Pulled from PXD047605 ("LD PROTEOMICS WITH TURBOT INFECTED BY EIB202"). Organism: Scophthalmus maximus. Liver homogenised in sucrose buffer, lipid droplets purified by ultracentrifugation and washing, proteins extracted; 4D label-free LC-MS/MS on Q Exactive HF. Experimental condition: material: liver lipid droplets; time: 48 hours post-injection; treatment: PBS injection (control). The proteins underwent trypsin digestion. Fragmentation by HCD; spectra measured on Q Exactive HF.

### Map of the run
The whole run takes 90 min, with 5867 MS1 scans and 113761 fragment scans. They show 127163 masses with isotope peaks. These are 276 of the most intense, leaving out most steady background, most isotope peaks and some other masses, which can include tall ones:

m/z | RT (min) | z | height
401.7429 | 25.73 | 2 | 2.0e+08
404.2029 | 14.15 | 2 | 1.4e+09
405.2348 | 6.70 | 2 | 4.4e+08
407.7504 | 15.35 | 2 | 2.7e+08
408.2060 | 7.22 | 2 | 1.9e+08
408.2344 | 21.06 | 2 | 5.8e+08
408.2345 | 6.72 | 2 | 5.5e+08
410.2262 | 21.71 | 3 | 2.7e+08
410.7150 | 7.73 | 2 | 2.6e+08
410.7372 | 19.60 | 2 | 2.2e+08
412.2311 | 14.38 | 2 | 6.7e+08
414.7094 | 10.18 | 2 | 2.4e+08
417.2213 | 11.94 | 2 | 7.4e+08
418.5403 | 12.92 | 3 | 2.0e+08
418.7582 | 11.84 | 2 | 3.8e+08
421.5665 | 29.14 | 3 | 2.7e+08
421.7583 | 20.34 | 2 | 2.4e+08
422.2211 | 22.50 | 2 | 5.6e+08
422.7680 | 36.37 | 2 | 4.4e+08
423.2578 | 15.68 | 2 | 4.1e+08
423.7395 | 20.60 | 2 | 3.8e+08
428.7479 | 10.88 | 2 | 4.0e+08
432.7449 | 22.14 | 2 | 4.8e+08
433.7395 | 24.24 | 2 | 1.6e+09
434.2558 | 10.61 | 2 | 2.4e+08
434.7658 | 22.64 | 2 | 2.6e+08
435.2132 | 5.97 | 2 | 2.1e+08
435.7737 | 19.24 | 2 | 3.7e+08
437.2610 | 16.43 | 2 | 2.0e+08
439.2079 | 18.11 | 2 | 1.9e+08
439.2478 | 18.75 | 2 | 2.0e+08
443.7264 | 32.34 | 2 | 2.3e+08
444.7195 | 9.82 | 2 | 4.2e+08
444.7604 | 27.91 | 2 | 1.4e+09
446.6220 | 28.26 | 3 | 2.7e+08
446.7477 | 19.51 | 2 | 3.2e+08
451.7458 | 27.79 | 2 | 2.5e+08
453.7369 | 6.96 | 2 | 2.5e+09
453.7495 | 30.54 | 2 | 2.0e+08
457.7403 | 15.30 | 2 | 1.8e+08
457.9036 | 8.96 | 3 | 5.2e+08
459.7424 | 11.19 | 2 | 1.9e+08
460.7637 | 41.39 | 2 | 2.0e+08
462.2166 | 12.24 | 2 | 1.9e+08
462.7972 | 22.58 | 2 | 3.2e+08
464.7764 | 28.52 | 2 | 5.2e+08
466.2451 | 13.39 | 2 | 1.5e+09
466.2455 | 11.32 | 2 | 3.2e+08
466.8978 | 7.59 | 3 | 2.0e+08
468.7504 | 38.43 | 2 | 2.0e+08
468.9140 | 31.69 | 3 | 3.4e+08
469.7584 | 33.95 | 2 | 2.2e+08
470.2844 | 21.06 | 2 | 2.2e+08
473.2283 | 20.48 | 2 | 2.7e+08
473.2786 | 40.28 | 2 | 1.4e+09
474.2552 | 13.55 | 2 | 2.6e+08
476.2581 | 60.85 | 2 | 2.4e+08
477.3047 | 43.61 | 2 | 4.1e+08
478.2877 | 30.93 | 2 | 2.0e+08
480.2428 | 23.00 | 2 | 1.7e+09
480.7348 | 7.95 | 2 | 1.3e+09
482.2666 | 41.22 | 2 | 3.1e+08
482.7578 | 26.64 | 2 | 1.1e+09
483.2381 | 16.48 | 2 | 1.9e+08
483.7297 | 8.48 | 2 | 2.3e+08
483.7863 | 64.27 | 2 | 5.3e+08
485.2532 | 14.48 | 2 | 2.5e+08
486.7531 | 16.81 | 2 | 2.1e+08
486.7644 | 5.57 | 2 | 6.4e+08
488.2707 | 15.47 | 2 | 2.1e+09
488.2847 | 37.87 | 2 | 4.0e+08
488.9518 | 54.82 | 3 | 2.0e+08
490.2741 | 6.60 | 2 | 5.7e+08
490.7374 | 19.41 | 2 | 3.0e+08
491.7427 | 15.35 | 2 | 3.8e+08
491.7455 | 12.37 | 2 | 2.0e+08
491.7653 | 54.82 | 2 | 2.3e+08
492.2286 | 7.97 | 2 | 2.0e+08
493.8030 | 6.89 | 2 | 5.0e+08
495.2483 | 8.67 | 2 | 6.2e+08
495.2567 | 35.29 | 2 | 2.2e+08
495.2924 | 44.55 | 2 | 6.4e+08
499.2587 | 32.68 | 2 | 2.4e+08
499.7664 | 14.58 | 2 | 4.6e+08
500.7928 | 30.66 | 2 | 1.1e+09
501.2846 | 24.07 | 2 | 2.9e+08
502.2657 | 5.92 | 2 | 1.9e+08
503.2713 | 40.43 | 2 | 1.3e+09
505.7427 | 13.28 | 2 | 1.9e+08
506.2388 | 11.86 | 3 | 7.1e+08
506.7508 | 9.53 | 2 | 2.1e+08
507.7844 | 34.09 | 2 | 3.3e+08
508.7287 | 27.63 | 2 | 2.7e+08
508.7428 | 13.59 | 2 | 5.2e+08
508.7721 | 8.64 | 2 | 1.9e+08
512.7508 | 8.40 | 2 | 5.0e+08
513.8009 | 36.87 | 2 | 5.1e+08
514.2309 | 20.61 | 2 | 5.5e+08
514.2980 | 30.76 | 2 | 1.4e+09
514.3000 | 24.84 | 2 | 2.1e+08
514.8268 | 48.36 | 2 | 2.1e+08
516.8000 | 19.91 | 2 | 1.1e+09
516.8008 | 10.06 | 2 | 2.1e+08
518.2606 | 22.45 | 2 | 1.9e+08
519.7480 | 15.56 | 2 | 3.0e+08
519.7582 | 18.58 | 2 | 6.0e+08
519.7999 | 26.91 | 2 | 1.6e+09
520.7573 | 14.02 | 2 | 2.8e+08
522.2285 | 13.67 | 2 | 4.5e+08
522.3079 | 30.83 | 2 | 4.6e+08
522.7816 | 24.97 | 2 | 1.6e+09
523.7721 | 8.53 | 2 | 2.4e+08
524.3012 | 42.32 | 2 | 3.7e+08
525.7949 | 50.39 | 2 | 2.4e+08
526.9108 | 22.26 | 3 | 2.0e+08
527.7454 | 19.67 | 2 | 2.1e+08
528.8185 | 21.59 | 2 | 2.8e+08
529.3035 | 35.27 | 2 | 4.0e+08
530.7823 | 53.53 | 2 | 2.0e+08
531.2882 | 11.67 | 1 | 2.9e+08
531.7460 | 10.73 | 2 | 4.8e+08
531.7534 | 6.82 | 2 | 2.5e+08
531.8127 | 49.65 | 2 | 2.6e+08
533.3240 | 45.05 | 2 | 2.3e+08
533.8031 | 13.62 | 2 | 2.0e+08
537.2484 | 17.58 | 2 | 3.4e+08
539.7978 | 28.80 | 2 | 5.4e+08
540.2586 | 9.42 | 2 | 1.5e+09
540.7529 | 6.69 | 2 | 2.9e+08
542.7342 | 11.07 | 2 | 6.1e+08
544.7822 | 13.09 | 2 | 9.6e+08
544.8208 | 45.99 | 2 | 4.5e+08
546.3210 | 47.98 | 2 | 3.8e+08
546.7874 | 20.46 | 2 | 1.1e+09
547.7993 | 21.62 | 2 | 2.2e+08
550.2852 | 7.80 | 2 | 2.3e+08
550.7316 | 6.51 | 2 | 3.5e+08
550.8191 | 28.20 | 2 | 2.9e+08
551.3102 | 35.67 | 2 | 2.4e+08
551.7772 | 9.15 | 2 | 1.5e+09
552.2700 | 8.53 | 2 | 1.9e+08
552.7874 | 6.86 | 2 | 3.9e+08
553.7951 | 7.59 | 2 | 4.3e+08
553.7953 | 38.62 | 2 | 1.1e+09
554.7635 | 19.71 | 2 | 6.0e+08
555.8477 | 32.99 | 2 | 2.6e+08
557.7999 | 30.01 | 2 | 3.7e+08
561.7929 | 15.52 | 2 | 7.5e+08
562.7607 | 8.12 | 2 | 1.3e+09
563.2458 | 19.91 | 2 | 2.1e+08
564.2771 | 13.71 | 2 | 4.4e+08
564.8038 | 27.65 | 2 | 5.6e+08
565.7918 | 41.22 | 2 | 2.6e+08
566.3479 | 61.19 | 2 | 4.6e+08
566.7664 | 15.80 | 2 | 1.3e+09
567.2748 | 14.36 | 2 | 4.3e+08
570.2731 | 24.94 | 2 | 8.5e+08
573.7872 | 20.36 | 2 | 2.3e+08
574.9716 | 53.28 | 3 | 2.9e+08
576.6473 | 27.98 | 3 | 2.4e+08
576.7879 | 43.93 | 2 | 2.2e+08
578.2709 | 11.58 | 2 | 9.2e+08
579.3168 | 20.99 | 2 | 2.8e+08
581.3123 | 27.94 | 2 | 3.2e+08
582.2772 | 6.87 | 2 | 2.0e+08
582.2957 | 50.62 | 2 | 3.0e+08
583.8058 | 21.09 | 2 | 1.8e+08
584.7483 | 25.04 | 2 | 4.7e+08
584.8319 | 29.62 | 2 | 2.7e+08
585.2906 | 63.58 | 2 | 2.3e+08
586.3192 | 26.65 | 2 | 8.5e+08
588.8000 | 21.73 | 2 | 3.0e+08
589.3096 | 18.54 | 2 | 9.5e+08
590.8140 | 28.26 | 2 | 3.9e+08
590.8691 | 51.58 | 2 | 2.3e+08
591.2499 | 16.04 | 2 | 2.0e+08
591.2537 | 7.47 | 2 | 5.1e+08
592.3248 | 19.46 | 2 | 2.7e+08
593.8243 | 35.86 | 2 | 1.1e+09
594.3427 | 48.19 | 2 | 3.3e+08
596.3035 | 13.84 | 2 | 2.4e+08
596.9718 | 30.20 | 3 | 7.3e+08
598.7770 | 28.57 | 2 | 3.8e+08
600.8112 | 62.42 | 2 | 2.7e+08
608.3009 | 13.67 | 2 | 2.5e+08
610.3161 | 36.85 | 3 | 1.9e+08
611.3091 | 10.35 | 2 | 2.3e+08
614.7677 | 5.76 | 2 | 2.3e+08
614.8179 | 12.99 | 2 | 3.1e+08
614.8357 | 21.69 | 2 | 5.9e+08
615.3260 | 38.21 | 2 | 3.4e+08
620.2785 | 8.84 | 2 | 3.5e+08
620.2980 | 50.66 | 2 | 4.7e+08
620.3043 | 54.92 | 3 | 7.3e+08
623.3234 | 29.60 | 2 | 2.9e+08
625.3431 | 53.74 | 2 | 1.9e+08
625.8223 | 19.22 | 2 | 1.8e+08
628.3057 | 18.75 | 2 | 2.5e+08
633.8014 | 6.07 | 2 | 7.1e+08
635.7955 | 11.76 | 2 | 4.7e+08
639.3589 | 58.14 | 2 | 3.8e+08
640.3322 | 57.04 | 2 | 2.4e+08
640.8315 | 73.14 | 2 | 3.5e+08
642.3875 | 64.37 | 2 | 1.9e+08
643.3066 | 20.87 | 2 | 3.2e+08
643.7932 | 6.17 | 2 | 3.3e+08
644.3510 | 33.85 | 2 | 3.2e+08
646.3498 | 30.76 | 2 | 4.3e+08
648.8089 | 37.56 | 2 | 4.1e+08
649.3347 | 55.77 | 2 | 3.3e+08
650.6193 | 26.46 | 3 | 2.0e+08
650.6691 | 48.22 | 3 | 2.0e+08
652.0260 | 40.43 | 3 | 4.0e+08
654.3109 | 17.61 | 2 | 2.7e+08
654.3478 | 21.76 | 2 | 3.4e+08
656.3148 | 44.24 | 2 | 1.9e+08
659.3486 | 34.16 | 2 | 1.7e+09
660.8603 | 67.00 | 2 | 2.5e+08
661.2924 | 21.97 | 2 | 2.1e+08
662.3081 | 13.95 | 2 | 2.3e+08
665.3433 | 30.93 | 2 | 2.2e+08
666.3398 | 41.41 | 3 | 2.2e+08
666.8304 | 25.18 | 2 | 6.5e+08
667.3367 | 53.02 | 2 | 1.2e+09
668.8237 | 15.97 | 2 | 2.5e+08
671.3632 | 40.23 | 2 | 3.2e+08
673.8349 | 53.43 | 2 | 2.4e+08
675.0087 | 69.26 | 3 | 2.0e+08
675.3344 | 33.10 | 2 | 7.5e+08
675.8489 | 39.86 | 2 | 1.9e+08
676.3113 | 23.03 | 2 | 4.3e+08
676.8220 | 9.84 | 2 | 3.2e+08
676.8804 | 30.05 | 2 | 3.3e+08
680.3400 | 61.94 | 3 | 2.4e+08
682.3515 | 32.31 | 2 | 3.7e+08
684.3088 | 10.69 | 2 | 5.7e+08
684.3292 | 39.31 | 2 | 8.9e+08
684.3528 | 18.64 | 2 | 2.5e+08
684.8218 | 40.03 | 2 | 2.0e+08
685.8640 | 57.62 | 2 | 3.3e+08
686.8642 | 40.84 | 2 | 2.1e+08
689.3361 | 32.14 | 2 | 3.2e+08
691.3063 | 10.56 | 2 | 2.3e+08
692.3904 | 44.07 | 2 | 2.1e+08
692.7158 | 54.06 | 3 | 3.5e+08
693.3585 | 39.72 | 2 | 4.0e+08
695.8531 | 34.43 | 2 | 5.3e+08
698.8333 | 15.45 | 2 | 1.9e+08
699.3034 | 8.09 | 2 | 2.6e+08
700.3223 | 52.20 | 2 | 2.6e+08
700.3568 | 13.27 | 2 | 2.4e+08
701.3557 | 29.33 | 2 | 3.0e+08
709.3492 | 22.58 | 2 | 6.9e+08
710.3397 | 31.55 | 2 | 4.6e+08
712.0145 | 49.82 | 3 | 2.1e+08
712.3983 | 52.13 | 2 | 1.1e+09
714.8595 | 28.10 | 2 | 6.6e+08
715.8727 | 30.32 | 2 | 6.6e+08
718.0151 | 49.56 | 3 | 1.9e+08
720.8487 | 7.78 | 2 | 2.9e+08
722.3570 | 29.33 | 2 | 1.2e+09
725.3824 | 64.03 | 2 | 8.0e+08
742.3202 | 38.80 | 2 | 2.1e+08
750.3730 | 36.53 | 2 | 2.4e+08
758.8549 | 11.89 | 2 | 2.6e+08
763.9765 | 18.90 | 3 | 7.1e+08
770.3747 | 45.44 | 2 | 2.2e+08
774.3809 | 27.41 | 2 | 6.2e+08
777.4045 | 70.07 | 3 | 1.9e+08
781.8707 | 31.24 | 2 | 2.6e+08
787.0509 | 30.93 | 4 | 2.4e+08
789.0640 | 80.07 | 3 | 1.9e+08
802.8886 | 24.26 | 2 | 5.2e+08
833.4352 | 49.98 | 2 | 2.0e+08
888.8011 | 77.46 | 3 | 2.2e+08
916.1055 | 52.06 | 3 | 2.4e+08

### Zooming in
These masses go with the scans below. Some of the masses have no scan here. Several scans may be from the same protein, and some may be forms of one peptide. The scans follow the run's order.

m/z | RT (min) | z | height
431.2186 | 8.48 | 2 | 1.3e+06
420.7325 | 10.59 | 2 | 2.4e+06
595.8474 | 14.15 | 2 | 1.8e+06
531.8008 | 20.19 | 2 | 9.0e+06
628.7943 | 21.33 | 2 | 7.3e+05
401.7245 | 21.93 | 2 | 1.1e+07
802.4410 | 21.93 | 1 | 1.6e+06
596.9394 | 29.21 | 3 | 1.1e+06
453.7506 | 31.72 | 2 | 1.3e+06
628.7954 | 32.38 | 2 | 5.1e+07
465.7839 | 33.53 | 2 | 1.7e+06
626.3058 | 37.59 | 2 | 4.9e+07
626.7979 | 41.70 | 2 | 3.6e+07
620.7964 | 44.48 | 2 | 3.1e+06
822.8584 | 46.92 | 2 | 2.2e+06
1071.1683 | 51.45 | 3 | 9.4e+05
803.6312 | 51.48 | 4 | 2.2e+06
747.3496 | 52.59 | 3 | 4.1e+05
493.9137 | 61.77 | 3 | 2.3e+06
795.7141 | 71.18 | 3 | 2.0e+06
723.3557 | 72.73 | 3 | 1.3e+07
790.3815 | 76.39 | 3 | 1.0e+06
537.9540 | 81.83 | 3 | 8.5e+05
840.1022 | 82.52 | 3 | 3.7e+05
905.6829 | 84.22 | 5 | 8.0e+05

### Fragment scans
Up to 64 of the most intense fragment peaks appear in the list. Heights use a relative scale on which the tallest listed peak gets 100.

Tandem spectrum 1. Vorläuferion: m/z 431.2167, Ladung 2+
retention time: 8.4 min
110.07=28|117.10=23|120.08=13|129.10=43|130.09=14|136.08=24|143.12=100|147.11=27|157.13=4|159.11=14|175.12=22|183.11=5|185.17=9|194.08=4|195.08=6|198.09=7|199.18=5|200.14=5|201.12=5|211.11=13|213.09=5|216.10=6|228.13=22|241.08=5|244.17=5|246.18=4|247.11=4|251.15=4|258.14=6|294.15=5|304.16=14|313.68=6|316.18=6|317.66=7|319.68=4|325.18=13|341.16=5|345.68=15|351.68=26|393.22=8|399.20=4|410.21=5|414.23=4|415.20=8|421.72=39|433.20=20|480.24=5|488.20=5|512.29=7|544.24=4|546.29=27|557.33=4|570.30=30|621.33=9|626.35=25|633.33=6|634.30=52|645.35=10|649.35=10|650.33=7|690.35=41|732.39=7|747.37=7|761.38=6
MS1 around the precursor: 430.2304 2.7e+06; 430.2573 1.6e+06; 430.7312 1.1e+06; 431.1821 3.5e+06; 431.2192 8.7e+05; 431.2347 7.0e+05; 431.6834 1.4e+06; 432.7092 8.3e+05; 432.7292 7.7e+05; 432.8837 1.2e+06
Peak annotations:
m/z 147.11: y1
m/z 294.15: y2
m/z 634.30: y5
m/z 317.66: y5++
m/z 228.13: b2
m/z 129.10: y1-H2O
m/z 130.09: y1-NH3
m/z 570.30: y5-CH4SO
m/z 211.11: b2-NH3
m/z 200.14: a2
Top candidate: VQPGWM[Oxidation]K - 0.70
Likely interfering peptide: QSVLEER [z=2] - y1 175.12, b2 216.10, y2 304.16, y3 433.20, y4 546.29, y5 645.35, y6 732.39

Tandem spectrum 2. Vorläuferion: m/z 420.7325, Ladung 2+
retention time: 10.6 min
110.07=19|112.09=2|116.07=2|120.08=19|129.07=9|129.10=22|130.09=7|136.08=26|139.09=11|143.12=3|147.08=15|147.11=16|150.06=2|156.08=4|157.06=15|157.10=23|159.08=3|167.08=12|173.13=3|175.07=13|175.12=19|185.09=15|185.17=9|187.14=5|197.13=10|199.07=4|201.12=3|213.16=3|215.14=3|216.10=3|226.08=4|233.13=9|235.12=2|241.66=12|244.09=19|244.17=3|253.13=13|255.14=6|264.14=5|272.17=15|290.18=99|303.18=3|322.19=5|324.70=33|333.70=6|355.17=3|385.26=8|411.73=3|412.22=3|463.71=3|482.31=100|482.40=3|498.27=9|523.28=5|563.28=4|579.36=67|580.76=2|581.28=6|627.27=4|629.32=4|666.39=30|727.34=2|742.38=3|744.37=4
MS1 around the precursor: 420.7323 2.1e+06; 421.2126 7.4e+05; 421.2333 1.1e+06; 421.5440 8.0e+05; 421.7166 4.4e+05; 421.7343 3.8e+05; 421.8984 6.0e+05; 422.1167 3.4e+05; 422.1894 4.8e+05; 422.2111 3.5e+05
Peak annotations:
m/z 175.12: y1
m/z 272.17: y2
m/z 385.26: y3
m/z 482.31: y4
m/z 241.66: y4++
m/z 579.36: y5
m/z 290.18: y5++
m/z 666.39: y6
m/z 333.70: y6++
m/z 175.07: b2
m/z 255.14: y2-NH3
m/z 324.70: y6-H2O++
m/z 157.06: b2-H2O
m/z 244.09: b3-H2O
m/z 147.08: a2
m/z 411.73: precursor-H2O++
m/z 412.22: precursor-NH3++
m/z 157.10: SP-CO internal
m/z 167.08: SP-H2O internal
m/z 185.09: SP internal
m/z 112.09: R-NH3 immonium
Top candidate: SSSPPLPR - 0.99

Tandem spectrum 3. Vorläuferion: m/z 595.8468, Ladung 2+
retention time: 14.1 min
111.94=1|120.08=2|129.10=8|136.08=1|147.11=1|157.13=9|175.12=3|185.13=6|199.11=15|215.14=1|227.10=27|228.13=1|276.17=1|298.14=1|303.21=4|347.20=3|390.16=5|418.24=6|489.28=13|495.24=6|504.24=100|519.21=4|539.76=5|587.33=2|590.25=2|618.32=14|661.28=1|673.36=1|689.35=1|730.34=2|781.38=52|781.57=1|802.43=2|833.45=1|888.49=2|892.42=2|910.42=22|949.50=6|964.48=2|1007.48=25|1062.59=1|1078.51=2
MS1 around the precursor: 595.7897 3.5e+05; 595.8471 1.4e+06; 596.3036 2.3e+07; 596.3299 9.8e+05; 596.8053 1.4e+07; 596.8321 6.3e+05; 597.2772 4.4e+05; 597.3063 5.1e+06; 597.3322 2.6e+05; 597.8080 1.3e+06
Peak annotations:
m/z 175.12: y1
m/z 303.21: y2
m/z 418.24: y3
m/z 689.35: y6
m/z 802.43: y7
m/z 949.50: y8
m/z 1062.59: y9
m/z 888.49: b8
m/z 587.33: precursor-NH3++
m/z 120.08: F immonium
Top candidate: KIFLDGVDKR - 0.90
Likely interfering peptide: LAPEYEAAATR [z=2] - b2 185.13, y2 276.17, y3 347.20, y5 489.28, y6 618.32, y7 781.38, y8 910.42, y9 1007.48, y10 1078.51

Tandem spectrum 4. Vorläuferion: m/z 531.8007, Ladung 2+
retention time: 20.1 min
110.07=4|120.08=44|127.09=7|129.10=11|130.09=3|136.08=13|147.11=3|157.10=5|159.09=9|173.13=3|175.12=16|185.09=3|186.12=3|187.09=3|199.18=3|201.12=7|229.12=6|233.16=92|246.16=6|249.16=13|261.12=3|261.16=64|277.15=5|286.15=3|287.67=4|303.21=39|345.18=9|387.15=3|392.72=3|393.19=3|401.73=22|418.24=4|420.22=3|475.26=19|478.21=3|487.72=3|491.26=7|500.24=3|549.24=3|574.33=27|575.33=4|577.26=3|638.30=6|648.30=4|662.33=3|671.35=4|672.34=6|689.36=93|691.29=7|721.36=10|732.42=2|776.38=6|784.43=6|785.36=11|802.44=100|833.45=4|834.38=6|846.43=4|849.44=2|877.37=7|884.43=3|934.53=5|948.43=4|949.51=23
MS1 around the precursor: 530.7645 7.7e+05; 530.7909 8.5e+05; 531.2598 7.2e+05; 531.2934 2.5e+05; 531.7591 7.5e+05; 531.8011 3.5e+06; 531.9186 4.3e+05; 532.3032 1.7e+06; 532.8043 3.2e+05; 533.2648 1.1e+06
Relative to scan 3, this peptide measures about 128.09 Da lighter. Recurring here: scan 3's y1, y2, y3, y6, y7 and y8.
Peak annotations:
m/z 175.12: y1
m/z 303.21: y2
m/z 418.24: y3
m/z 574.33: y5
m/z 287.67: y5++
m/z 689.36: y6
m/z 345.18: y6++
m/z 802.44: y7
m/z 401.73: y7++
m/z 949.51: y8
m/z 475.26: y8++
m/z 261.16: b2
m/z 671.35: y6-H2O
m/z 784.43: y7-H2O
m/z 392.72: y7-H2O++
m/z 233.16: a2
m/z 129.10: GV-CO internal
m/z 157.10: GV internal
m/z 201.12: LD-CO internal
m/z 229.12: LD internal
m/z 387.15: DGVD internal
m/z 120.08: F immonium
Top candidate: IFLDGVDKR - 0.99

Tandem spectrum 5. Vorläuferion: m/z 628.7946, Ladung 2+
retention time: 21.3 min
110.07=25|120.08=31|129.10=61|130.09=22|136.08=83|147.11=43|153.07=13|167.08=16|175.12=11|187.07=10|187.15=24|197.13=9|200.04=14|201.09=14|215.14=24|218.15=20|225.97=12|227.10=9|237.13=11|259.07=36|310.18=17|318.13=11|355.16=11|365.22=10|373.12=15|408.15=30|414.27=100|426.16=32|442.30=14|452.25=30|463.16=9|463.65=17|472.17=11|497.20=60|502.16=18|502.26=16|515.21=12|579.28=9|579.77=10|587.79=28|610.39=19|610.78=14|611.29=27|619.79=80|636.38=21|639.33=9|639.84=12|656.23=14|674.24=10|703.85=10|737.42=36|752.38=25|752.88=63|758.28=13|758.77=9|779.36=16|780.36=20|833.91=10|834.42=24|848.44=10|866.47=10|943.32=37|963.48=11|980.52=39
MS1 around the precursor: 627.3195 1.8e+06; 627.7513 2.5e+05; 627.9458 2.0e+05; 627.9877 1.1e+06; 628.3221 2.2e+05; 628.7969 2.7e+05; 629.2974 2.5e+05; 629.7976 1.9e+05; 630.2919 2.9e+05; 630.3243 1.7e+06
Peak annotations:
m/z 147.11: y1
m/z 218.15: y2
m/z 365.22: y3
m/z 452.25: y4
m/z 636.38: y6
m/z 737.42: y7
m/z 866.47: y8
m/z 980.52: y9
m/z 129.10: y1-H2O
m/z 130.09: y1-NH3
m/z 310.18: y6-NH3++
m/z 848.44: y8-H2O
m/z 963.48: y9-NH3
m/z 259.07: b2-H2O
m/z 373.12: b3-H2O
m/z 502.16: b4-H2O
m/z 674.24: b6-H2O
m/z 619.79: precursor-H2O++
m/z 120.08: F immonium
Top candidate: [Acetyl]-SM[Oxidation]NETAISFAK - 0.99

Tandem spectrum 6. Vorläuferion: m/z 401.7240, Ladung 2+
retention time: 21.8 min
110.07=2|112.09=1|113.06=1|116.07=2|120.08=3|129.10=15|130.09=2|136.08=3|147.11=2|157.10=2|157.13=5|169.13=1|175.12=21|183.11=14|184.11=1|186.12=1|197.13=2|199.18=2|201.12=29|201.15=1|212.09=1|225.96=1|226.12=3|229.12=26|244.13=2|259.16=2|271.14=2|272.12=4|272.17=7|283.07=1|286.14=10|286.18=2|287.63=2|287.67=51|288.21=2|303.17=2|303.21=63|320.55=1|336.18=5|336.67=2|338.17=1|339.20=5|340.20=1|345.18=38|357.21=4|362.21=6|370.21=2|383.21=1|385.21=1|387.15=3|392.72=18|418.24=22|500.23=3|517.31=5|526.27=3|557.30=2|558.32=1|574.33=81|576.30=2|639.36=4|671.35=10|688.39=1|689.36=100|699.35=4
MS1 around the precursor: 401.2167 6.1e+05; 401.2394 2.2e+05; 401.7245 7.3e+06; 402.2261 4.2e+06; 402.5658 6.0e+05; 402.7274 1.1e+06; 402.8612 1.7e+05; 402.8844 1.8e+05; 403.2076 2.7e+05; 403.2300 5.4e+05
Against scan 4, this peptide measures about 260.15 Da lighter. Shared peaks include scan 4's y1, y2, y3, y5, y5++, y6 and y6++.
Peak annotations:
m/z 175.12: y1
m/z 303.21: y2
m/z 418.24: y3
m/z 517.31: y4
m/z 259.16: y4++
m/z 574.33: y5
m/z 287.67: y5++
m/z 689.36: y6
m/z 345.18: y6++
m/z 229.12: b2
m/z 286.14: b3
m/z 385.21: b4
m/z 500.23: b5
m/z 557.30: y5-NH3
m/z 671.35: y6-H2O
m/z 336.18: y6-H2O++
m/z 336.67: y6-NH3++
m/z 201.12: a2
m/z 357.21: a4
m/z 392.72: precursor-H2O++
m/z 129.10: GV-CO internal
m/z 157.10: GV internal
m/z 272.12: DGV internal
m/z 387.15: DGVD internal
m/z 112.09: R-NH3 immonium
Top candidate: LDGVDKR - 0.99

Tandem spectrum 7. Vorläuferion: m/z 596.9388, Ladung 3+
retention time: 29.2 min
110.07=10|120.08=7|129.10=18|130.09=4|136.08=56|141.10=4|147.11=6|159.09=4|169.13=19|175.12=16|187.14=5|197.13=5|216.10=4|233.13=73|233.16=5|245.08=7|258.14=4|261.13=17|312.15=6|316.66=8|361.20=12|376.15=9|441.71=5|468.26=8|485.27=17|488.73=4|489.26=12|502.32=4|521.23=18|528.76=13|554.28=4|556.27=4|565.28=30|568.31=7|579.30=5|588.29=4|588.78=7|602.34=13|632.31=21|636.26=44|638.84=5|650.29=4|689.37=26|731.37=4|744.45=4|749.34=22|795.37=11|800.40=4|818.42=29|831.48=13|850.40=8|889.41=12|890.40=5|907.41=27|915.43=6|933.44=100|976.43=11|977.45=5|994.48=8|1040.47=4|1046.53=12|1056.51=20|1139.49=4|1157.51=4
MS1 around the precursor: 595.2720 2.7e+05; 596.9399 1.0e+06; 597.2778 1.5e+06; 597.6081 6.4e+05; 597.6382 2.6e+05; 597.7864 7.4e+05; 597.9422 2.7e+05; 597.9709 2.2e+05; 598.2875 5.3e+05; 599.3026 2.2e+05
Peak annotations:
m/z 175.12: y1
m/z 361.20: y2
m/z 521.23: y3
m/z 636.26: y4
m/z 749.34: y5
m/z 850.40: y6
m/z 907.41: y7
m/z 1157.51: y9
m/z 485.27: b5
m/z 632.31: b6
m/z 316.66: b6++
m/z 795.37: b7
m/z 441.71: b8++
m/z 1040.47: b10
m/z 889.41: y7-H2O
m/z 976.43: y8-H2O
m/z 1139.49: y9-H2O
m/z 120.08: b3-H2O++
m/z 568.31: b6-CH4SO
m/z 136.08: Y immonium
m/z 159.09: W immonium
Top candidate: KGADIM[Oxidation]YSGTIDC[Carbamidomethyl]WR - 0.99
Likely interfering peptide: M[Oxidation]IDESLQWR [z=2] - b2 261.13, b3 376.15, y3 489.26, y4 602.34, y5 689.37, y6 818.42, y7 933.44, y8 1046.53

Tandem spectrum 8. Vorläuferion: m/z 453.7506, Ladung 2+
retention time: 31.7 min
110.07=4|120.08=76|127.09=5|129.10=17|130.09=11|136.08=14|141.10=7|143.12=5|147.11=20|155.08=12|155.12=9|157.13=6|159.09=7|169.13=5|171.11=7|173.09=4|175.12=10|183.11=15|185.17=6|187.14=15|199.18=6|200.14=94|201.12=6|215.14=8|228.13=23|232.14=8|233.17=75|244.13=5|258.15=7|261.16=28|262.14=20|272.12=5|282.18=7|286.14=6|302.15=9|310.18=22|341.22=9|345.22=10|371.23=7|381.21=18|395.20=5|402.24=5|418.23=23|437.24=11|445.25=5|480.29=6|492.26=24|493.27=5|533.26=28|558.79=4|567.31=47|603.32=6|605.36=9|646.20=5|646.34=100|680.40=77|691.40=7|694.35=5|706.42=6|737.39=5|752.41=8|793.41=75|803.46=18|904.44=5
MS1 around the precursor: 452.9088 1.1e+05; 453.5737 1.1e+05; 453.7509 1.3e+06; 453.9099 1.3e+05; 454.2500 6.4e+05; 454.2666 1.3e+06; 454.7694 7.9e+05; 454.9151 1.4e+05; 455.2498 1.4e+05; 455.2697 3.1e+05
Compared with scan 4, the neutral mass is about 156.10 Da lighter. Shared peaks include scan 4's b2. Shifted by that mass: scan 4's y2 to 147.11 (y1 here), y3 to 262.14 (y2 here), y5 to 418.23 (y4 here), y6 to 533.26 (y5 here), y7 to 646.34 (y6 here).
Peak annotations:
m/z 147.11: y1
m/z 262.14: y2
m/z 418.23: y4
m/z 533.26: y5
m/z 646.34: y6
m/z 793.41: y7
m/z 261.16: b2
m/z 129.10: y1-H2O
m/z 130.09: y1-NH3
m/z 244.13: y2-H2O
m/z 233.17: a2
m/z 272.12: DGV internal
m/z 286.14: LDG internal
m/z 120.08: F immonium
Top candidate: IFLDGVDK - 0.99

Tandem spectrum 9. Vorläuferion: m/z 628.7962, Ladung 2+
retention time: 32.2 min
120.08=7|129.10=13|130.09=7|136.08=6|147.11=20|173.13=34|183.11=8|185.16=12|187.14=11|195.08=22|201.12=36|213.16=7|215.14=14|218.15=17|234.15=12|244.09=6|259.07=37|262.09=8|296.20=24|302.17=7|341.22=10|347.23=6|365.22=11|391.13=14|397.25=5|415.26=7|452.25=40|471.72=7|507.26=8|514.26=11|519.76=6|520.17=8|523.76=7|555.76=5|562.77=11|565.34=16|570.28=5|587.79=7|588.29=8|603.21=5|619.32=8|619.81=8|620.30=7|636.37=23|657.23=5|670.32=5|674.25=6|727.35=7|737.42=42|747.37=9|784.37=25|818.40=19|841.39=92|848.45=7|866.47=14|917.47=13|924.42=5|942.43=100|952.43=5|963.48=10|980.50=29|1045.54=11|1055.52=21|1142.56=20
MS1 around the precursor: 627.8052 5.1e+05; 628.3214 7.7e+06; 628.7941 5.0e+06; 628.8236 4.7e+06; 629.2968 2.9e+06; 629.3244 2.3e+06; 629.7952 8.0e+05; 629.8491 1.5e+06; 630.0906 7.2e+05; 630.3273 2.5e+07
Same precursor as scan 5, but 11 min later. Shared peaks include scan 5's y1, y2, y3, y4, y6, y7, y8 and y9.
Peak annotations:
m/z 147.11: y1
m/z 218.15: y2
m/z 365.22: y3
m/z 452.25: y4
m/z 565.34: y5
m/z 636.37: y6
m/z 737.42: y7
m/z 866.47: y8
m/z 980.50: y9
m/z 391.13: b3
m/z 520.17: b4
m/z 129.10: y1-H2O
m/z 130.09: y1-NH3
m/z 201.12: y2-NH3
m/z 848.45: y8-H2O
m/z 963.48: y9-NH3
m/z 555.76: y10-NH3++
m/z 259.07: b2-H2O
m/z 603.21: b5-H2O
m/z 674.25: b6-H2O
m/z 120.08: F immonium
Top candidate: [Acetyl]-SM[Oxidation]NETAISFAK - 0.99
Likely interfering peptide: LSLTGGGYC[Carbamidomethyl]LSK [z=2] - y2 234.15, y3 347.23, b4 415.26, y4 507.26, y5 670.32, y6 727.35, y7 784.37, y8 841.39, y9 942.43, y10 1055.52, y11 1142.56

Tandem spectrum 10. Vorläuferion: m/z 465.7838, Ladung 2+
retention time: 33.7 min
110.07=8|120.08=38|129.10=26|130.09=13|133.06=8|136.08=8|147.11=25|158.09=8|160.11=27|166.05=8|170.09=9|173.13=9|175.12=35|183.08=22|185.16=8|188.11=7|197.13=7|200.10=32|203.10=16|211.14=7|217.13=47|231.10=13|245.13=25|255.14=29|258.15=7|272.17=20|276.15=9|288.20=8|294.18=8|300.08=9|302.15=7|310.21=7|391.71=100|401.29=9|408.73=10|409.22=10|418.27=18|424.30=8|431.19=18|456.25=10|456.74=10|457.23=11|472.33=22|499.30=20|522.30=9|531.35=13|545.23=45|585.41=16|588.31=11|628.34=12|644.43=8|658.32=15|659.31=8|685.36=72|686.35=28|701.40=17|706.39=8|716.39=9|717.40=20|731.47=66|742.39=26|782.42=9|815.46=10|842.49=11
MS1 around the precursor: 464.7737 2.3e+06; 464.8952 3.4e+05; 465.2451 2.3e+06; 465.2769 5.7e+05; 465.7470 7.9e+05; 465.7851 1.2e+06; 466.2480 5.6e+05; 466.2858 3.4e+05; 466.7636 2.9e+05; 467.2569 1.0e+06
Peak annotations:
m/z 147.11: y1
m/z 418.27: y4
m/z 531.35: y5
m/z 731.47: y7
m/z 200.10: b2
m/z 129.10: y1-H2O
m/z 130.09: y1-NH3
m/z 842.49: y8-NH3
m/z 183.08: b2-NH3
Top candidate: AQSLLSLAK - 0.90
Likely interfering peptide: FPGEAVGPR [z=2] - y1 175.12, b2 245.13, y2 272.17, b3 302.15, b4 431.19, y5 499.30, b7 658.32, y7 685.36, y8 782.42

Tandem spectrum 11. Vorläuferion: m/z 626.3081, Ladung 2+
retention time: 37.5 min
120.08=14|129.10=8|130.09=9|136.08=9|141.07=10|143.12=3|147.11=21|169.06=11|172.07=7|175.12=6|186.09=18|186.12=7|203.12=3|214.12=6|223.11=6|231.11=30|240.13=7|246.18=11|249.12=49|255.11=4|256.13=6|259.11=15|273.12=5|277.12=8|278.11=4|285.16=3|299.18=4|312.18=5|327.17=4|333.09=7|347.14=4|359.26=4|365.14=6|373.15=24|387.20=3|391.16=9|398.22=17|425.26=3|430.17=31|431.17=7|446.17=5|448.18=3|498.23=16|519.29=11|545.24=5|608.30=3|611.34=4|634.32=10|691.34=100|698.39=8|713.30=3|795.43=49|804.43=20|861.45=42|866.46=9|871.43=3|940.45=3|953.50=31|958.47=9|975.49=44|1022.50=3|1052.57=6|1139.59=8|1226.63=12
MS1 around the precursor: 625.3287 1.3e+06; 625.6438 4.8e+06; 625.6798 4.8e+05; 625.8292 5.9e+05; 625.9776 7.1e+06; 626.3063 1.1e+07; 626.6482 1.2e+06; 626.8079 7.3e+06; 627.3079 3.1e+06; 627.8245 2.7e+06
Peak annotations:
m/z 147.11: y1
m/z 246.18: y2
m/z 359.26: y3
m/z 519.29: y4
m/z 634.32: y5
m/z 691.34: y6
m/z 804.43: y7
m/z 861.45: y8
m/z 975.49: y9
m/z 277.12: b2
m/z 391.16: b3
m/z 448.18: b4
m/z 129.10: y1-H2O
m/z 130.09: y1-NH3
m/z 958.47: y9-NH3
m/z 259.11: b2-H2O
m/z 373.15: b3-H2O
m/z 430.17: b4-H2O
m/z 249.12: a2
m/z 172.07: NG internal
m/z 285.16: NGL internal
m/z 333.09: GDC[Carbamidomethyl] internal
m/z 446.17: LGDC[Carbamidomethyl] internal
m/z 120.08: F immonium
Top candidate: EFNGLGDC[Carbamidomethyl]LVK - 0.99

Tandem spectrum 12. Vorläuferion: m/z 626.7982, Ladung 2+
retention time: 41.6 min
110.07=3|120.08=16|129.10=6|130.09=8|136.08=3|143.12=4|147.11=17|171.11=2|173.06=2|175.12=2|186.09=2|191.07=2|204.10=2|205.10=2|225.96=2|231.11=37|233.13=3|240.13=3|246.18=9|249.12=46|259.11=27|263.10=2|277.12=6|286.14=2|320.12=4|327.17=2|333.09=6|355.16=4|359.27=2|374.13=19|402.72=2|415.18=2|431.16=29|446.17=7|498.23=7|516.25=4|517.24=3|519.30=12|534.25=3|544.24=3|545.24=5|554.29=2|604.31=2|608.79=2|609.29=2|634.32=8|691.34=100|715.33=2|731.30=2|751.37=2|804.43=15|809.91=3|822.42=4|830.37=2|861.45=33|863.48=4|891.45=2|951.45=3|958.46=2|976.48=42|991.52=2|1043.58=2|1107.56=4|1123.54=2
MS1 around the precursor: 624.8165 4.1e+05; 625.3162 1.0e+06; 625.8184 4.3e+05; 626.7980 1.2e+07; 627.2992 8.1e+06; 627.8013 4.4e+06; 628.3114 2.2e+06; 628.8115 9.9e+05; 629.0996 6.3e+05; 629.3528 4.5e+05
Relative to scan 11, the neutral mass is about 0.98 Da heavier. Recurring here: that scan's y1, y2, y3, y4, y5, y6, y7 and y8. Shifted by that mass: scan 11's y9 to 976.48.
Peak annotations:
m/z 147.11: y1
m/z 246.18: y2
m/z 359.27: y3
m/z 519.30: y4
m/z 634.32: y5
m/z 691.34: y6
m/z 804.43: y7
m/z 402.72: y7++
m/z 861.45: y8
m/z 976.48: y9
m/z 1123.54: y10
m/z 277.12: b2
m/z 129.10: y1-H2O
m/z 130.09: y1-NH3
m/z 958.46: y9-H2O
m/z 259.11: b2-H2O
m/z 374.13: b3-H2O
m/z 431.16: b4-H2O
m/z 544.24: b5-H2O
m/z 249.12: a2
m/z 143.12: GL-CO internal
m/z 171.11: GL internal
m/z 173.06: N[Deamidated]G internal
m/z 263.10: FN[Deamidated] internal
m/z 286.14: N[Deamidated]GL internal
m/z 320.12: FN[Deamidated]G internal
m/z 333.09: GDC[Carbamidomethyl] internal
m/z 446.17: LGDC[Carbamidomethyl] internal
m/z 120.08: F immonium
Top candidate: EFN[Deamidated]GLGDC[Carbamidomethyl]LVK - 0.99

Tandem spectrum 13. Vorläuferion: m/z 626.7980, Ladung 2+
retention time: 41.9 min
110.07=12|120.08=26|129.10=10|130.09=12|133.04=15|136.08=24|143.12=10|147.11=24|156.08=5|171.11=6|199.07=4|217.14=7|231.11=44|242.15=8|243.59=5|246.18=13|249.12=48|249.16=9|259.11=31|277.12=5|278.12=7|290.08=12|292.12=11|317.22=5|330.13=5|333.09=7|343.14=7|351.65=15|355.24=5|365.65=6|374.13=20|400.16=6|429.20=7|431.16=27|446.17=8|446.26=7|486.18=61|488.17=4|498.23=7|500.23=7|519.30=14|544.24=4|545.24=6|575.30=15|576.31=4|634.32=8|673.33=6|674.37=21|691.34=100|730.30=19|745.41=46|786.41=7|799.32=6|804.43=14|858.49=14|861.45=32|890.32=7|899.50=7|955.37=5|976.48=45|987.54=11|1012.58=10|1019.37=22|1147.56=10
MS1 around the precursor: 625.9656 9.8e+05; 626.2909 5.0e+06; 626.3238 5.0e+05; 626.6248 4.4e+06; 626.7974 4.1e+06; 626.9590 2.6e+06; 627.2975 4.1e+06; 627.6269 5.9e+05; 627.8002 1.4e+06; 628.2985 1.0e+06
The same precursor as scan 12 and at about the same time. The peaks in common include that scan's y1, y2, y4, y5, y6, y7, y8 and y9.
Peak annotations:
m/z 147.11: y1
m/z 246.18: y2
m/z 519.30: y4
m/z 634.32: y5
m/z 691.34: y6
m/z 804.43: y7
m/z 861.45: y8
m/z 976.48: y9
m/z 277.12: b2
m/z 129.10: y1-H2O
m/z 130.09: y1-NH3
m/z 673.33: y6-H2O
m/z 786.41: y7-H2O
m/z 259.11: b2-H2O
m/z 374.13: b3-H2O
m/z 431.16: b4-H2O
m/z 544.24: b5-H2O
m/z 249.12: a2
m/z 143.12: GL-CO internal
m/z 171.11: GL internal
m/z 333.09: GDC[Carbamidomethyl] internal
m/z 446.17: LGDC[Carbamidomethyl] internal
m/z 120.08: F immonium
m/z 133.04: C(cam) immonium
Top candidate: EFN[Deamidated]GLGDC[Carbamidomethyl]LVK - 0.99

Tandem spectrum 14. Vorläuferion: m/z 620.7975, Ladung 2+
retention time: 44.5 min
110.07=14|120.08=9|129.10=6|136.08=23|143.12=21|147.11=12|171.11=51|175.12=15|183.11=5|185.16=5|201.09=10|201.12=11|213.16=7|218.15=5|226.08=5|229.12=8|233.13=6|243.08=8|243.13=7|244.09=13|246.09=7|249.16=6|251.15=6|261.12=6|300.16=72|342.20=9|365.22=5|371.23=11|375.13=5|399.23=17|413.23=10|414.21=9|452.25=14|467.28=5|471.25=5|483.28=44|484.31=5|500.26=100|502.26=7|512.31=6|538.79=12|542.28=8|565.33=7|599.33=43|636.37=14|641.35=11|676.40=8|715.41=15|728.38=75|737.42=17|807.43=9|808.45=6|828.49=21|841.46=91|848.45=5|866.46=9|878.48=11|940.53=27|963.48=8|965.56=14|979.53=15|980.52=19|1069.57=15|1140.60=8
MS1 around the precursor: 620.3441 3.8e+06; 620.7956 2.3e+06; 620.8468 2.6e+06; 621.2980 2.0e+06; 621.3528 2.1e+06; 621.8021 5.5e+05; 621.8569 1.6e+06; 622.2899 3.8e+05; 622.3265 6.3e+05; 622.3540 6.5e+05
Relative to scan 5, this peptide measures about 15.99 Da lighter. The peaks in common include that scan's y1, y2, y3, y4, y6, y7, y8 and y9.
Peak annotations:
m/z 147.11: y1
m/z 218.15: y2
m/z 365.22: y3
m/z 452.25: y4
m/z 565.33: y5
m/z 636.37: y6
m/z 737.42: y7
m/z 866.46: y8
m/z 980.52: y9
m/z 375.13: b3
m/z 129.10: y1-H2O
m/z 201.12: y2-NH3
m/z 848.45: y8-H2O
m/z 963.48: y9-NH3
m/z 243.08: b2-H2O
m/z 120.08: F immonium
Top candidate: [Acetyl]-SMNETAISFAK - 0.90
Likely interfering peptide: VAEVLEVPPMR [z=2] - b2 171.11, y1 175.12, b3 300.16, b4 399.23, y4 500.26, b5 512.31, y5 599.33, b6 641.35, y6 728.38, y7 841.46, y8 940.53, y9 1069.57, y10 1140.60

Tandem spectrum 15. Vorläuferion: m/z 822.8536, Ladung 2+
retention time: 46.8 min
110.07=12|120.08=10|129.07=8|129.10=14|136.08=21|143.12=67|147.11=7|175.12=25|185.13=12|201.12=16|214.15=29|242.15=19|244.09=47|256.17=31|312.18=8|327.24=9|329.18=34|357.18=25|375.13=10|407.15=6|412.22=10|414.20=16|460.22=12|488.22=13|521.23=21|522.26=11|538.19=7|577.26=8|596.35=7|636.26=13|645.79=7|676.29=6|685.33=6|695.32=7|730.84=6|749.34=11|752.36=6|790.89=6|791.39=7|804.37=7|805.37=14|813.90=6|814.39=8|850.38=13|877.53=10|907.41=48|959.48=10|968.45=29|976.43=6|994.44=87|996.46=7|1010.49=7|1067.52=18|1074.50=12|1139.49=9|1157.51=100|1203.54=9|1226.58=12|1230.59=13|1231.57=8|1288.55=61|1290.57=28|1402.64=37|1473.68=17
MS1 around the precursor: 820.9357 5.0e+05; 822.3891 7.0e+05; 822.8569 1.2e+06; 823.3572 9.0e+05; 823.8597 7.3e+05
Relative to scan 7, this peptide measures about 144.10 Da lighter. The peaks in common include that scan's y1, y3, y4, y5, y6, y7 and y9.
Peak annotations:
m/z 175.12: y1
m/z 521.23: y3
m/z 636.26: y4
m/z 749.34: y5
m/z 850.38: y6
m/z 907.41: y7
m/z 994.44: y8
m/z 1157.51: y9
m/z 1288.55: y10
m/z 129.07: b2
m/z 244.09: b3
m/z 357.18: b4
m/z 488.22: b5
m/z 976.43: y8-H2O
m/z 1139.49: y9-H2O
m/z 329.18: a4
m/z 460.22: a5
m/z 136.08: Y immonium
Top candidate: GADIMYSGTIDC[Carbamidomethyl]WR - 0.90

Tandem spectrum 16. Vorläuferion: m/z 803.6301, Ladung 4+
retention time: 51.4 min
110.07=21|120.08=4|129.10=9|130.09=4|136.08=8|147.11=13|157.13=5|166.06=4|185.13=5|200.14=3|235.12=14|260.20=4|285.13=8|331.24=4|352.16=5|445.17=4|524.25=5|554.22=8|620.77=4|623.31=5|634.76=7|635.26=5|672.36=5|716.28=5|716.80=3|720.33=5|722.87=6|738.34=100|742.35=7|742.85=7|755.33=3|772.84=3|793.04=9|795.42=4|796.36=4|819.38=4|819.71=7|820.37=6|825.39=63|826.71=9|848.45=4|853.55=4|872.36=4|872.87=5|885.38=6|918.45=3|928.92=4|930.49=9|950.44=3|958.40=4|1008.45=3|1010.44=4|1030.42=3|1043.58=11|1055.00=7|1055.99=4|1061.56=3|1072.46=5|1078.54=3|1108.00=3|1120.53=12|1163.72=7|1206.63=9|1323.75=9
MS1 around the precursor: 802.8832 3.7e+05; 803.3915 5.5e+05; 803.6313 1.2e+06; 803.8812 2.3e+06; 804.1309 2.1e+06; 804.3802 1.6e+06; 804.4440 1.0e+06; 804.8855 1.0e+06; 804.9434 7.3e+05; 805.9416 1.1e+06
Peak annotations:
m/z 147.11: y1
m/z 260.20: y2
m/z 331.24: y3
m/z 930.49: y8
m/z 1043.58: y9
m/z 1206.63: y10
m/z 672.36: y11++
m/z 722.87: y12++
m/z 1055.00: y17++
m/z 1120.53: y18++
m/z 793.04: y19+++
m/z 825.39: y20+++
m/z 185.13: b2
m/z 524.25: b5
m/z 623.31: b6
m/z 738.34: b7
m/z 129.10: y1-H2O
m/z 130.09: y1-NH3
m/z 720.33: b7-H2O
m/z 157.13: a2
m/z 235.12: PH internal
m/z 352.16: DHV internal
m/z 110.07: H immonium
m/z 120.08: F immonium
m/z 136.08: Y immonium
Top candidate: LASDHVDPHMC[Carbamidomethyl]DFLETHYLNEQVEAIK - 0.99

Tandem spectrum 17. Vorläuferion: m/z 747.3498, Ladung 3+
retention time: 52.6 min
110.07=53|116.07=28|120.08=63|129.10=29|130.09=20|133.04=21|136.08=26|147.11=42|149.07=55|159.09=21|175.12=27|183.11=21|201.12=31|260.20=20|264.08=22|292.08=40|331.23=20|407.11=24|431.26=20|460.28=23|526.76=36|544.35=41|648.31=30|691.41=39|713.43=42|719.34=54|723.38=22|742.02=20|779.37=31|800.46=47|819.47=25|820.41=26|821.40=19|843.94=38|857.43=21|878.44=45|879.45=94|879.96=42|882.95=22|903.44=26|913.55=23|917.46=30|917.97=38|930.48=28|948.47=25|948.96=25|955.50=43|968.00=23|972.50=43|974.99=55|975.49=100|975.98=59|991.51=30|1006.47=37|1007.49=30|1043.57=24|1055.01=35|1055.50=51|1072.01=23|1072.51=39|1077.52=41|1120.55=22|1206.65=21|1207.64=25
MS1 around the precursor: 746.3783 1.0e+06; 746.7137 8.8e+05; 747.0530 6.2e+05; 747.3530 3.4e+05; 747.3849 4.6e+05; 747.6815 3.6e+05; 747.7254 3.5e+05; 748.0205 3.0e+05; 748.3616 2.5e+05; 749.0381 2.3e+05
Relative to scan 16, this peptide measures about 971.46 Da lighter. The peaks in common include that scan's y1, y2, y3, y8, y9, y10 and y17++.
Peak annotations:
m/z 147.11: y1
m/z 260.20: y2
m/z 331.23: y3
m/z 460.28: y4
m/z 930.48: y8
m/z 1043.57: y9
m/z 1206.65: y10
m/z 843.94: y14++
m/z 917.46: y15++
m/z 974.99: y16++
m/z 1055.01: y17++
m/z 292.08: b2
m/z 407.11: b3
m/z 129.10: y1-H2O
m/z 130.09: y1-NH3
m/z 264.08: a2
m/z 110.07: H immonium
m/z 120.08: F immonium
m/z 133.04: C(cam) immonium
m/z 136.08: Y immonium
m/z 975.49: y16++ isotope
Top candidate: MC[Carbamidomethyl]DFLETHYLNEQVEAIK - 0.99

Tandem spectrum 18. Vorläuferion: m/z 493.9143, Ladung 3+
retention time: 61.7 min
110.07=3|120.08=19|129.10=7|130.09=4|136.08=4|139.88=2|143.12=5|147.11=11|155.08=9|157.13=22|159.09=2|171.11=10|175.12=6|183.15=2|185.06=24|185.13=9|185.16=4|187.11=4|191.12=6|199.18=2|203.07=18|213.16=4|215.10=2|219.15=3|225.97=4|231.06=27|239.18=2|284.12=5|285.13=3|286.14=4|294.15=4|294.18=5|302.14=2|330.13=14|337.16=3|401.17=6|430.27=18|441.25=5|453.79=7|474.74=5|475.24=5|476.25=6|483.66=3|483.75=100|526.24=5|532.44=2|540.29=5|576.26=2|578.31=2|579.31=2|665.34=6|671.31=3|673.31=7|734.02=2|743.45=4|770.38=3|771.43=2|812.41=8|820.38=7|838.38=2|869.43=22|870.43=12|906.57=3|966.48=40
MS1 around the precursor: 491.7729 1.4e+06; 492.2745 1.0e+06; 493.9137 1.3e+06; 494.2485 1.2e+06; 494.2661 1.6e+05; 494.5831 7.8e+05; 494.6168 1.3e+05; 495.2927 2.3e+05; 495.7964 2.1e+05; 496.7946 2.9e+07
Peak annotations:
m/z 147.11: y1
m/z 294.18: y2
m/z 441.25: y3
m/z 578.31: y4
m/z 665.34: y5
m/z 812.41: y6
m/z 869.43: y7
m/z 966.48: y8
m/z 483.75: y8++
m/z 540.29: y9++
m/z 231.06: b2
m/z 330.13: b3
m/z 401.17: b4
m/z 129.10: y1-H2O
m/z 130.09: y1-NH3
m/z 474.74: y8-H2O++
m/z 203.07: a2
m/z 302.14: a3
m/z 143.12: VA-CO internal
m/z 155.08: PG internal
m/z 157.13: AL-CO internal
m/z 171.11: VA internal
m/z 185.13: AL internal
m/z 187.11: DV-CO internal
m/z 215.10: DV internal
m/z 285.13: HF internal
m/z 286.14: DVA internal
m/z 526.24: PGFSH internal
m/z 673.31: PGFSHF internal
m/z 110.07: H immonium
m/z 120.08: F immonium
m/z 475.24: y8-H2O++ isotope
Top candidate: DDVALPGFSHFFK - 0.99

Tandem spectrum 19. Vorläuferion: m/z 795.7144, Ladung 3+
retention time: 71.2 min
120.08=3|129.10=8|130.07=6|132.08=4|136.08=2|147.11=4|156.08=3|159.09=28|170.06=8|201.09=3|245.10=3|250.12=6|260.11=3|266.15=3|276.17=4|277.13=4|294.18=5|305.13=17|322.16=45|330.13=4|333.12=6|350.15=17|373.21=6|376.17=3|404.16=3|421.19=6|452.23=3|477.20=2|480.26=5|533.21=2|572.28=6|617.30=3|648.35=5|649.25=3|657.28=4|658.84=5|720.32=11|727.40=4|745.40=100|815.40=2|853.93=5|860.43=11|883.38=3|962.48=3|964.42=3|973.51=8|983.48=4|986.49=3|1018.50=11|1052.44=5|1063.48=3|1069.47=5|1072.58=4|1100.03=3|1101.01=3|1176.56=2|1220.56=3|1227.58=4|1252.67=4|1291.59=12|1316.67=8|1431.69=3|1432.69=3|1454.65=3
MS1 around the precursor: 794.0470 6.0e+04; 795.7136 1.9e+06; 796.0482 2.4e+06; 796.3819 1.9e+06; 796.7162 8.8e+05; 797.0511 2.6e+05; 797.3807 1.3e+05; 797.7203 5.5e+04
Peak annotations:
m/z 147.11: y1
m/z 294.18: y2
m/z 480.26: y3
m/z 648.35: y5
m/z 745.40: y6
m/z 373.21: y6++
m/z 860.43: y7
m/z 973.51: y8
m/z 1072.58: y9
m/z 1316.67: y11
m/z 658.84: y11++
m/z 1431.69: y12
m/z 853.93: y14++
m/z 1018.50: y17++
m/z 1100.03: y18++
m/z 350.15: b2
m/z 421.19: b3
m/z 1069.47: b8
m/z 657.28: b10++
m/z 129.10: y1-H2O
m/z 276.17: y2-H2O
m/z 1252.67: y11-CH4SO
m/z 1052.44: b8-NH3
m/z 322.16: a2
m/z 201.09: AE internal
m/z 245.10: PM[Oxidation] internal
m/z 266.15: PPA internal
m/z 330.13: AEE internal
m/z 452.23: PPAW internal
m/z 572.28: PM[Oxidation]VLD internal
m/z 120.08: F immonium
m/z 136.08: Y immonium
m/z 159.09: W immonium
m/z 1432.69: y12 isotope
Top candidate: WYAEEFKDPM[Oxidation]VLDPPAWFK - 0.99

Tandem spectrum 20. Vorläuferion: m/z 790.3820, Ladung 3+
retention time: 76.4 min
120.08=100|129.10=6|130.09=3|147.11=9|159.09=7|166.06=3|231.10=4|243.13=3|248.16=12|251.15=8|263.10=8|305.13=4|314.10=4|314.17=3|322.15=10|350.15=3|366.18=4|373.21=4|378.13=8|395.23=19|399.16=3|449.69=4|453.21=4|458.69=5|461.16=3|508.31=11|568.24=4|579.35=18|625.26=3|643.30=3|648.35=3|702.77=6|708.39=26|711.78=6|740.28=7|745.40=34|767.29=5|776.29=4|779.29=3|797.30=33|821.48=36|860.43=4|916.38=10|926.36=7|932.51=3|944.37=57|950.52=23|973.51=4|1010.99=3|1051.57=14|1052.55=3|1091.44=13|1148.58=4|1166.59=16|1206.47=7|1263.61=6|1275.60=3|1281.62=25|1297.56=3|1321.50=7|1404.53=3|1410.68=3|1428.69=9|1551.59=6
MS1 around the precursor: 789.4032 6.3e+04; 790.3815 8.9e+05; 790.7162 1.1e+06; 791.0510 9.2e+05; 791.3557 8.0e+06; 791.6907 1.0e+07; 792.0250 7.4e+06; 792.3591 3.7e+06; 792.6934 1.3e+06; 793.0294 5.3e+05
Compared with scan 19, this peptide measures about 16.00 Da lighter. The peaks in common include scan 19's b2, y1, y5, y6, y6++, y7 and y8.
Peak annotations:
m/z 147.11: y1
m/z 648.35: y5
m/z 745.40: y6
m/z 373.21: y6++
m/z 860.43: y7
m/z 973.51: y8
m/z 350.15: b2
m/z 1297.56: b10
m/z 129.10: y1-H2O
m/z 130.09: y1-NH3
m/z 322.15: a2
m/z 120.08: F immonium
m/z 159.09: W immonium
Top candidate: WYAEEFKDPMVLDPPAWFK - 0.90

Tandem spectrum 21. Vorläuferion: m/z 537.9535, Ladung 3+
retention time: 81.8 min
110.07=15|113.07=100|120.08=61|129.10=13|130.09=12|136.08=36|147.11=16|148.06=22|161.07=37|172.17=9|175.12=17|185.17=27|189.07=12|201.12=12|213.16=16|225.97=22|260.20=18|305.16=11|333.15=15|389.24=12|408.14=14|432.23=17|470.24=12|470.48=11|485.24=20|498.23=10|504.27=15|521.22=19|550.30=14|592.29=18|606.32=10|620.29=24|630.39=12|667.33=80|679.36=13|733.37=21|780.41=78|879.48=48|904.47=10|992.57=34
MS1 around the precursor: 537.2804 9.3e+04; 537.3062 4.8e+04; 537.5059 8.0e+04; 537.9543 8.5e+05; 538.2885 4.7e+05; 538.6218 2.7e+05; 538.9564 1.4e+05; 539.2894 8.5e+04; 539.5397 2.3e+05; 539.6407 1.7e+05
Peak annotations:
m/z 147.11: y1
m/z 260.20: y2
m/z 389.24: y3
m/z 504.27: y4
m/z 667.33: y5
m/z 780.41: y6
m/z 879.48: y7
m/z 992.57: y8
m/z 189.07: b2
m/z 521.22: b6
m/z 620.29: b7
m/z 733.37: b8
m/z 129.10: y1-H2O
m/z 130.09: y1-NH3
m/z 161.07: a2
m/z 592.29: a7
m/z 185.17: VL-CO internal
m/z 213.16: VL internal
m/z 333.15: GGAF internal
m/z 408.14: YDE internal
m/z 120.08: F immonium
m/z 136.08: Y immonium
Top candidate: GMGGAFVLVLYDELK - 0.99

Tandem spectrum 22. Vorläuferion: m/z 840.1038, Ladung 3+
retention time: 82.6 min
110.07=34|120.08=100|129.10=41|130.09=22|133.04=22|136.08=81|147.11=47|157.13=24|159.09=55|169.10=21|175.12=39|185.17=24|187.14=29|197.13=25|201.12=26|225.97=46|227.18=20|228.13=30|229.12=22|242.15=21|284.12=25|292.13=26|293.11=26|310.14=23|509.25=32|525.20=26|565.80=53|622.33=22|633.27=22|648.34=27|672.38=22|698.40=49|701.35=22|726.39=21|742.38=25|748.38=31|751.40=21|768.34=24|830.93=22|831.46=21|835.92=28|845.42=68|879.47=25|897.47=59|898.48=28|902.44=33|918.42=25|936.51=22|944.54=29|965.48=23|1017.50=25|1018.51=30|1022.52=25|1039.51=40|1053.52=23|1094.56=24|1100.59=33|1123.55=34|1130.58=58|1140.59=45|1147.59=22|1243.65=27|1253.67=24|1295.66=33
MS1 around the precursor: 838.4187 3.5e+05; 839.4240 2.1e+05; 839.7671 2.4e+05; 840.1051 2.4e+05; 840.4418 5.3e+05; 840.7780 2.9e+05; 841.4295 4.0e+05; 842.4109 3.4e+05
Peak annotations: no assignments
Top candidate: no confident match

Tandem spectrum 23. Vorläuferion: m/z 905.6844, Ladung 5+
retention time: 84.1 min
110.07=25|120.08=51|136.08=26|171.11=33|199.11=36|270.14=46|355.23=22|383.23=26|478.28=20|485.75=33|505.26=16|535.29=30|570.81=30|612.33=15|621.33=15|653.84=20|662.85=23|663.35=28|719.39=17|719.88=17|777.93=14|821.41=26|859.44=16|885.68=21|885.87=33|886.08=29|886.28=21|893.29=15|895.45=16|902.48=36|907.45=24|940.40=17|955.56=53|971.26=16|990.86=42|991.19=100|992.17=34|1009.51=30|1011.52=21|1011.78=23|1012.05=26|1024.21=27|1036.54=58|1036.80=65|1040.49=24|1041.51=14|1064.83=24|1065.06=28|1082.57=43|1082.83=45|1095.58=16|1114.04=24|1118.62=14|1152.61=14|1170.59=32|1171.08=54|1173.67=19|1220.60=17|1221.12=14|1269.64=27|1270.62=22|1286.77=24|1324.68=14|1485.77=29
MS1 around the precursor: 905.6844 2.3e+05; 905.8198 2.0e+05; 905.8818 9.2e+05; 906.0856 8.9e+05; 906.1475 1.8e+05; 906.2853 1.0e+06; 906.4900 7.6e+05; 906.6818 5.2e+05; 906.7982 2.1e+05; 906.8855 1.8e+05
Peak annotations:
m/z 1009.51: y9
m/z 505.26: y9++
m/z 1269.64: y11
m/z 821.41: y14++
m/z 1040.49: y17++
m/z 1114.04: y18++
m/z 1170.59: y19++
m/z 859.44: y21+++
m/z 1485.77: y25++
m/z 990.86: y25+++
m/z 1152.61: y30+++
m/z 199.11: b2
m/z 270.14: b3
m/z 383.23: b4
m/z 485.75: b9++
m/z 535.29: b10++
m/z 570.81: b11++
m/z 621.33: b12++
m/z 777.93: b15++
m/z 612.33: b12-H2O++
m/z 1324.68: b13-H2O
m/z 662.85: b13-H2O++
m/z 719.39: b14-H2O++
m/z 171.11: a2
m/z 355.23: a4
m/z 110.07: H immonium
m/z 120.08: F immonium
m/z 136.08: Y immonium
m/z 663.35: b13-H2O++ isotope
m/z 991.19: y25+++ isotope
m/z 1171.08: y19++ isotope
Top candidate: TPAIVYSTHVATTLVPILAHVLFYQFPM[Oxidation]KPYPGPQTPQER - 0.90

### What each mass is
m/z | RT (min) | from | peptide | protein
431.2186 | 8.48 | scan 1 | VQPGWM[Oxidation]K (uncertain) | Ferritin (A0A2U9CPC7), if the peptide is right
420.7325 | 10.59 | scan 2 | SSSPPLPR | Ferritin (A0A2U9CPC7)
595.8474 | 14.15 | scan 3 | KIFLDGVDKR | si:dkey-251i10.1
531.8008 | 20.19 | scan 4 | IFLDGVDKR | si:dkey-251i10.1
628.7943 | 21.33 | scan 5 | [Acetyl]-SM[Oxidation]NETAISFAK | si:dkey-251i10.1
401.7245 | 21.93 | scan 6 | LDGVDKR | si:dkey-251i10.1
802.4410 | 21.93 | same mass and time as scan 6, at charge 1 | LDGVDKR | si:dkey-251i10.1
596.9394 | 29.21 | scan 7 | KGADIM[Oxidation]YSGTIDC[Carbamidomethyl]WR | si:dkey-251i10.1
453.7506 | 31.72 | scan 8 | IFLDGVDK | si:dkey-251i10.1
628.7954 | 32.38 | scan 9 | [Acetyl]-SM[Oxidation]NETAISFAK | si:dkey-251i10.1
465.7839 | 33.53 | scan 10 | AQSLLSLAK | Ferritin (A0A2U9CPC7)
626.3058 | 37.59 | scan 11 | EFNGLGDC[Carbamidomethyl]LVK | si:dkey-251i10.1
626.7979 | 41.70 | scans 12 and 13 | EFN[Deamidated]GLGDC[Carbamidomethyl]LVK | si:dkey-251i10.1
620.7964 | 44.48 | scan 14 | [Acetyl]-SMNETAISFAK | si:dkey-251i10.1
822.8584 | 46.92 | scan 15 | GADIMYSGTIDC[Carbamidomethyl]WR | si:dkey-251i10.1
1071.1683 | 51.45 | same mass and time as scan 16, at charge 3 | LASDHVDPHMC[Carbamidomethyl]DFLETHYLNEQVEAIK | Ferritin (A0A2U9CPC7)
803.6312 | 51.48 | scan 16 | LASDHVDPHMC[Carbamidomethyl]DFLETHYLNEQVEAIK | Ferritin (A0A2U9CPC7)
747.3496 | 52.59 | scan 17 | MC[Carbamidomethyl]DFLETHYLNEQVEAIK | Ferritin (A0A2U9CPC7)
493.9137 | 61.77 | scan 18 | DDVALPGFSHFFK | Ferritin (A0A2U9CPC7)
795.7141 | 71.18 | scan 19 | WYAEEFKDPM[Oxidation]VLDPPAWFK | Putative transmembrane protein 97 (A0A2U9B3I0)
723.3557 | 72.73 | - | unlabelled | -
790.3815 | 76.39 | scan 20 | WYAEEFKDPMVLDPPAWFK | Putative transmembrane protein 97 (A0A2U9B3I0)
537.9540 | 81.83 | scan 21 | GMGGAFVLVLYDELK | si:dkey-251i10.1
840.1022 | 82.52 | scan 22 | unlabelled | -
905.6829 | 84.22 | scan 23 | TPAIVYSTHVATTLVPILAHVLFYQFPM[Oxidation]KPYPGPQTPQER | Putative transmembrane protein 97 (A0A2U9B3I0)

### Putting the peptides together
- Scans 2, 10, 16, 17 and 18: 5 peptides of Ferritin (SMAX5B_006491, A0A2U9CPC7). These scans cover residues 253-260, 355-363, 451-463 and 527-553 of its 586 residues. Scan 1 may belong here too.
- Scans 3, 4, 5, 6, 7, 8, 9, 11, 12, 13, 14, 15 and 21: 9 peptides of ADP/ATP translocase (si:dkey-251i10.1, A0A2U9B8D8). These scans cover residues 2-12, 99-108, 155-165, 247-261 and 283-297 of its 300 residues.
- Scans 19, 20 and 23: 2 peptides of Putative transmembrane protein 97 (SMAX5B_007036, A0A2U9B3I0). These scans cover residues 285-303 and 334-373 of its 414 residues.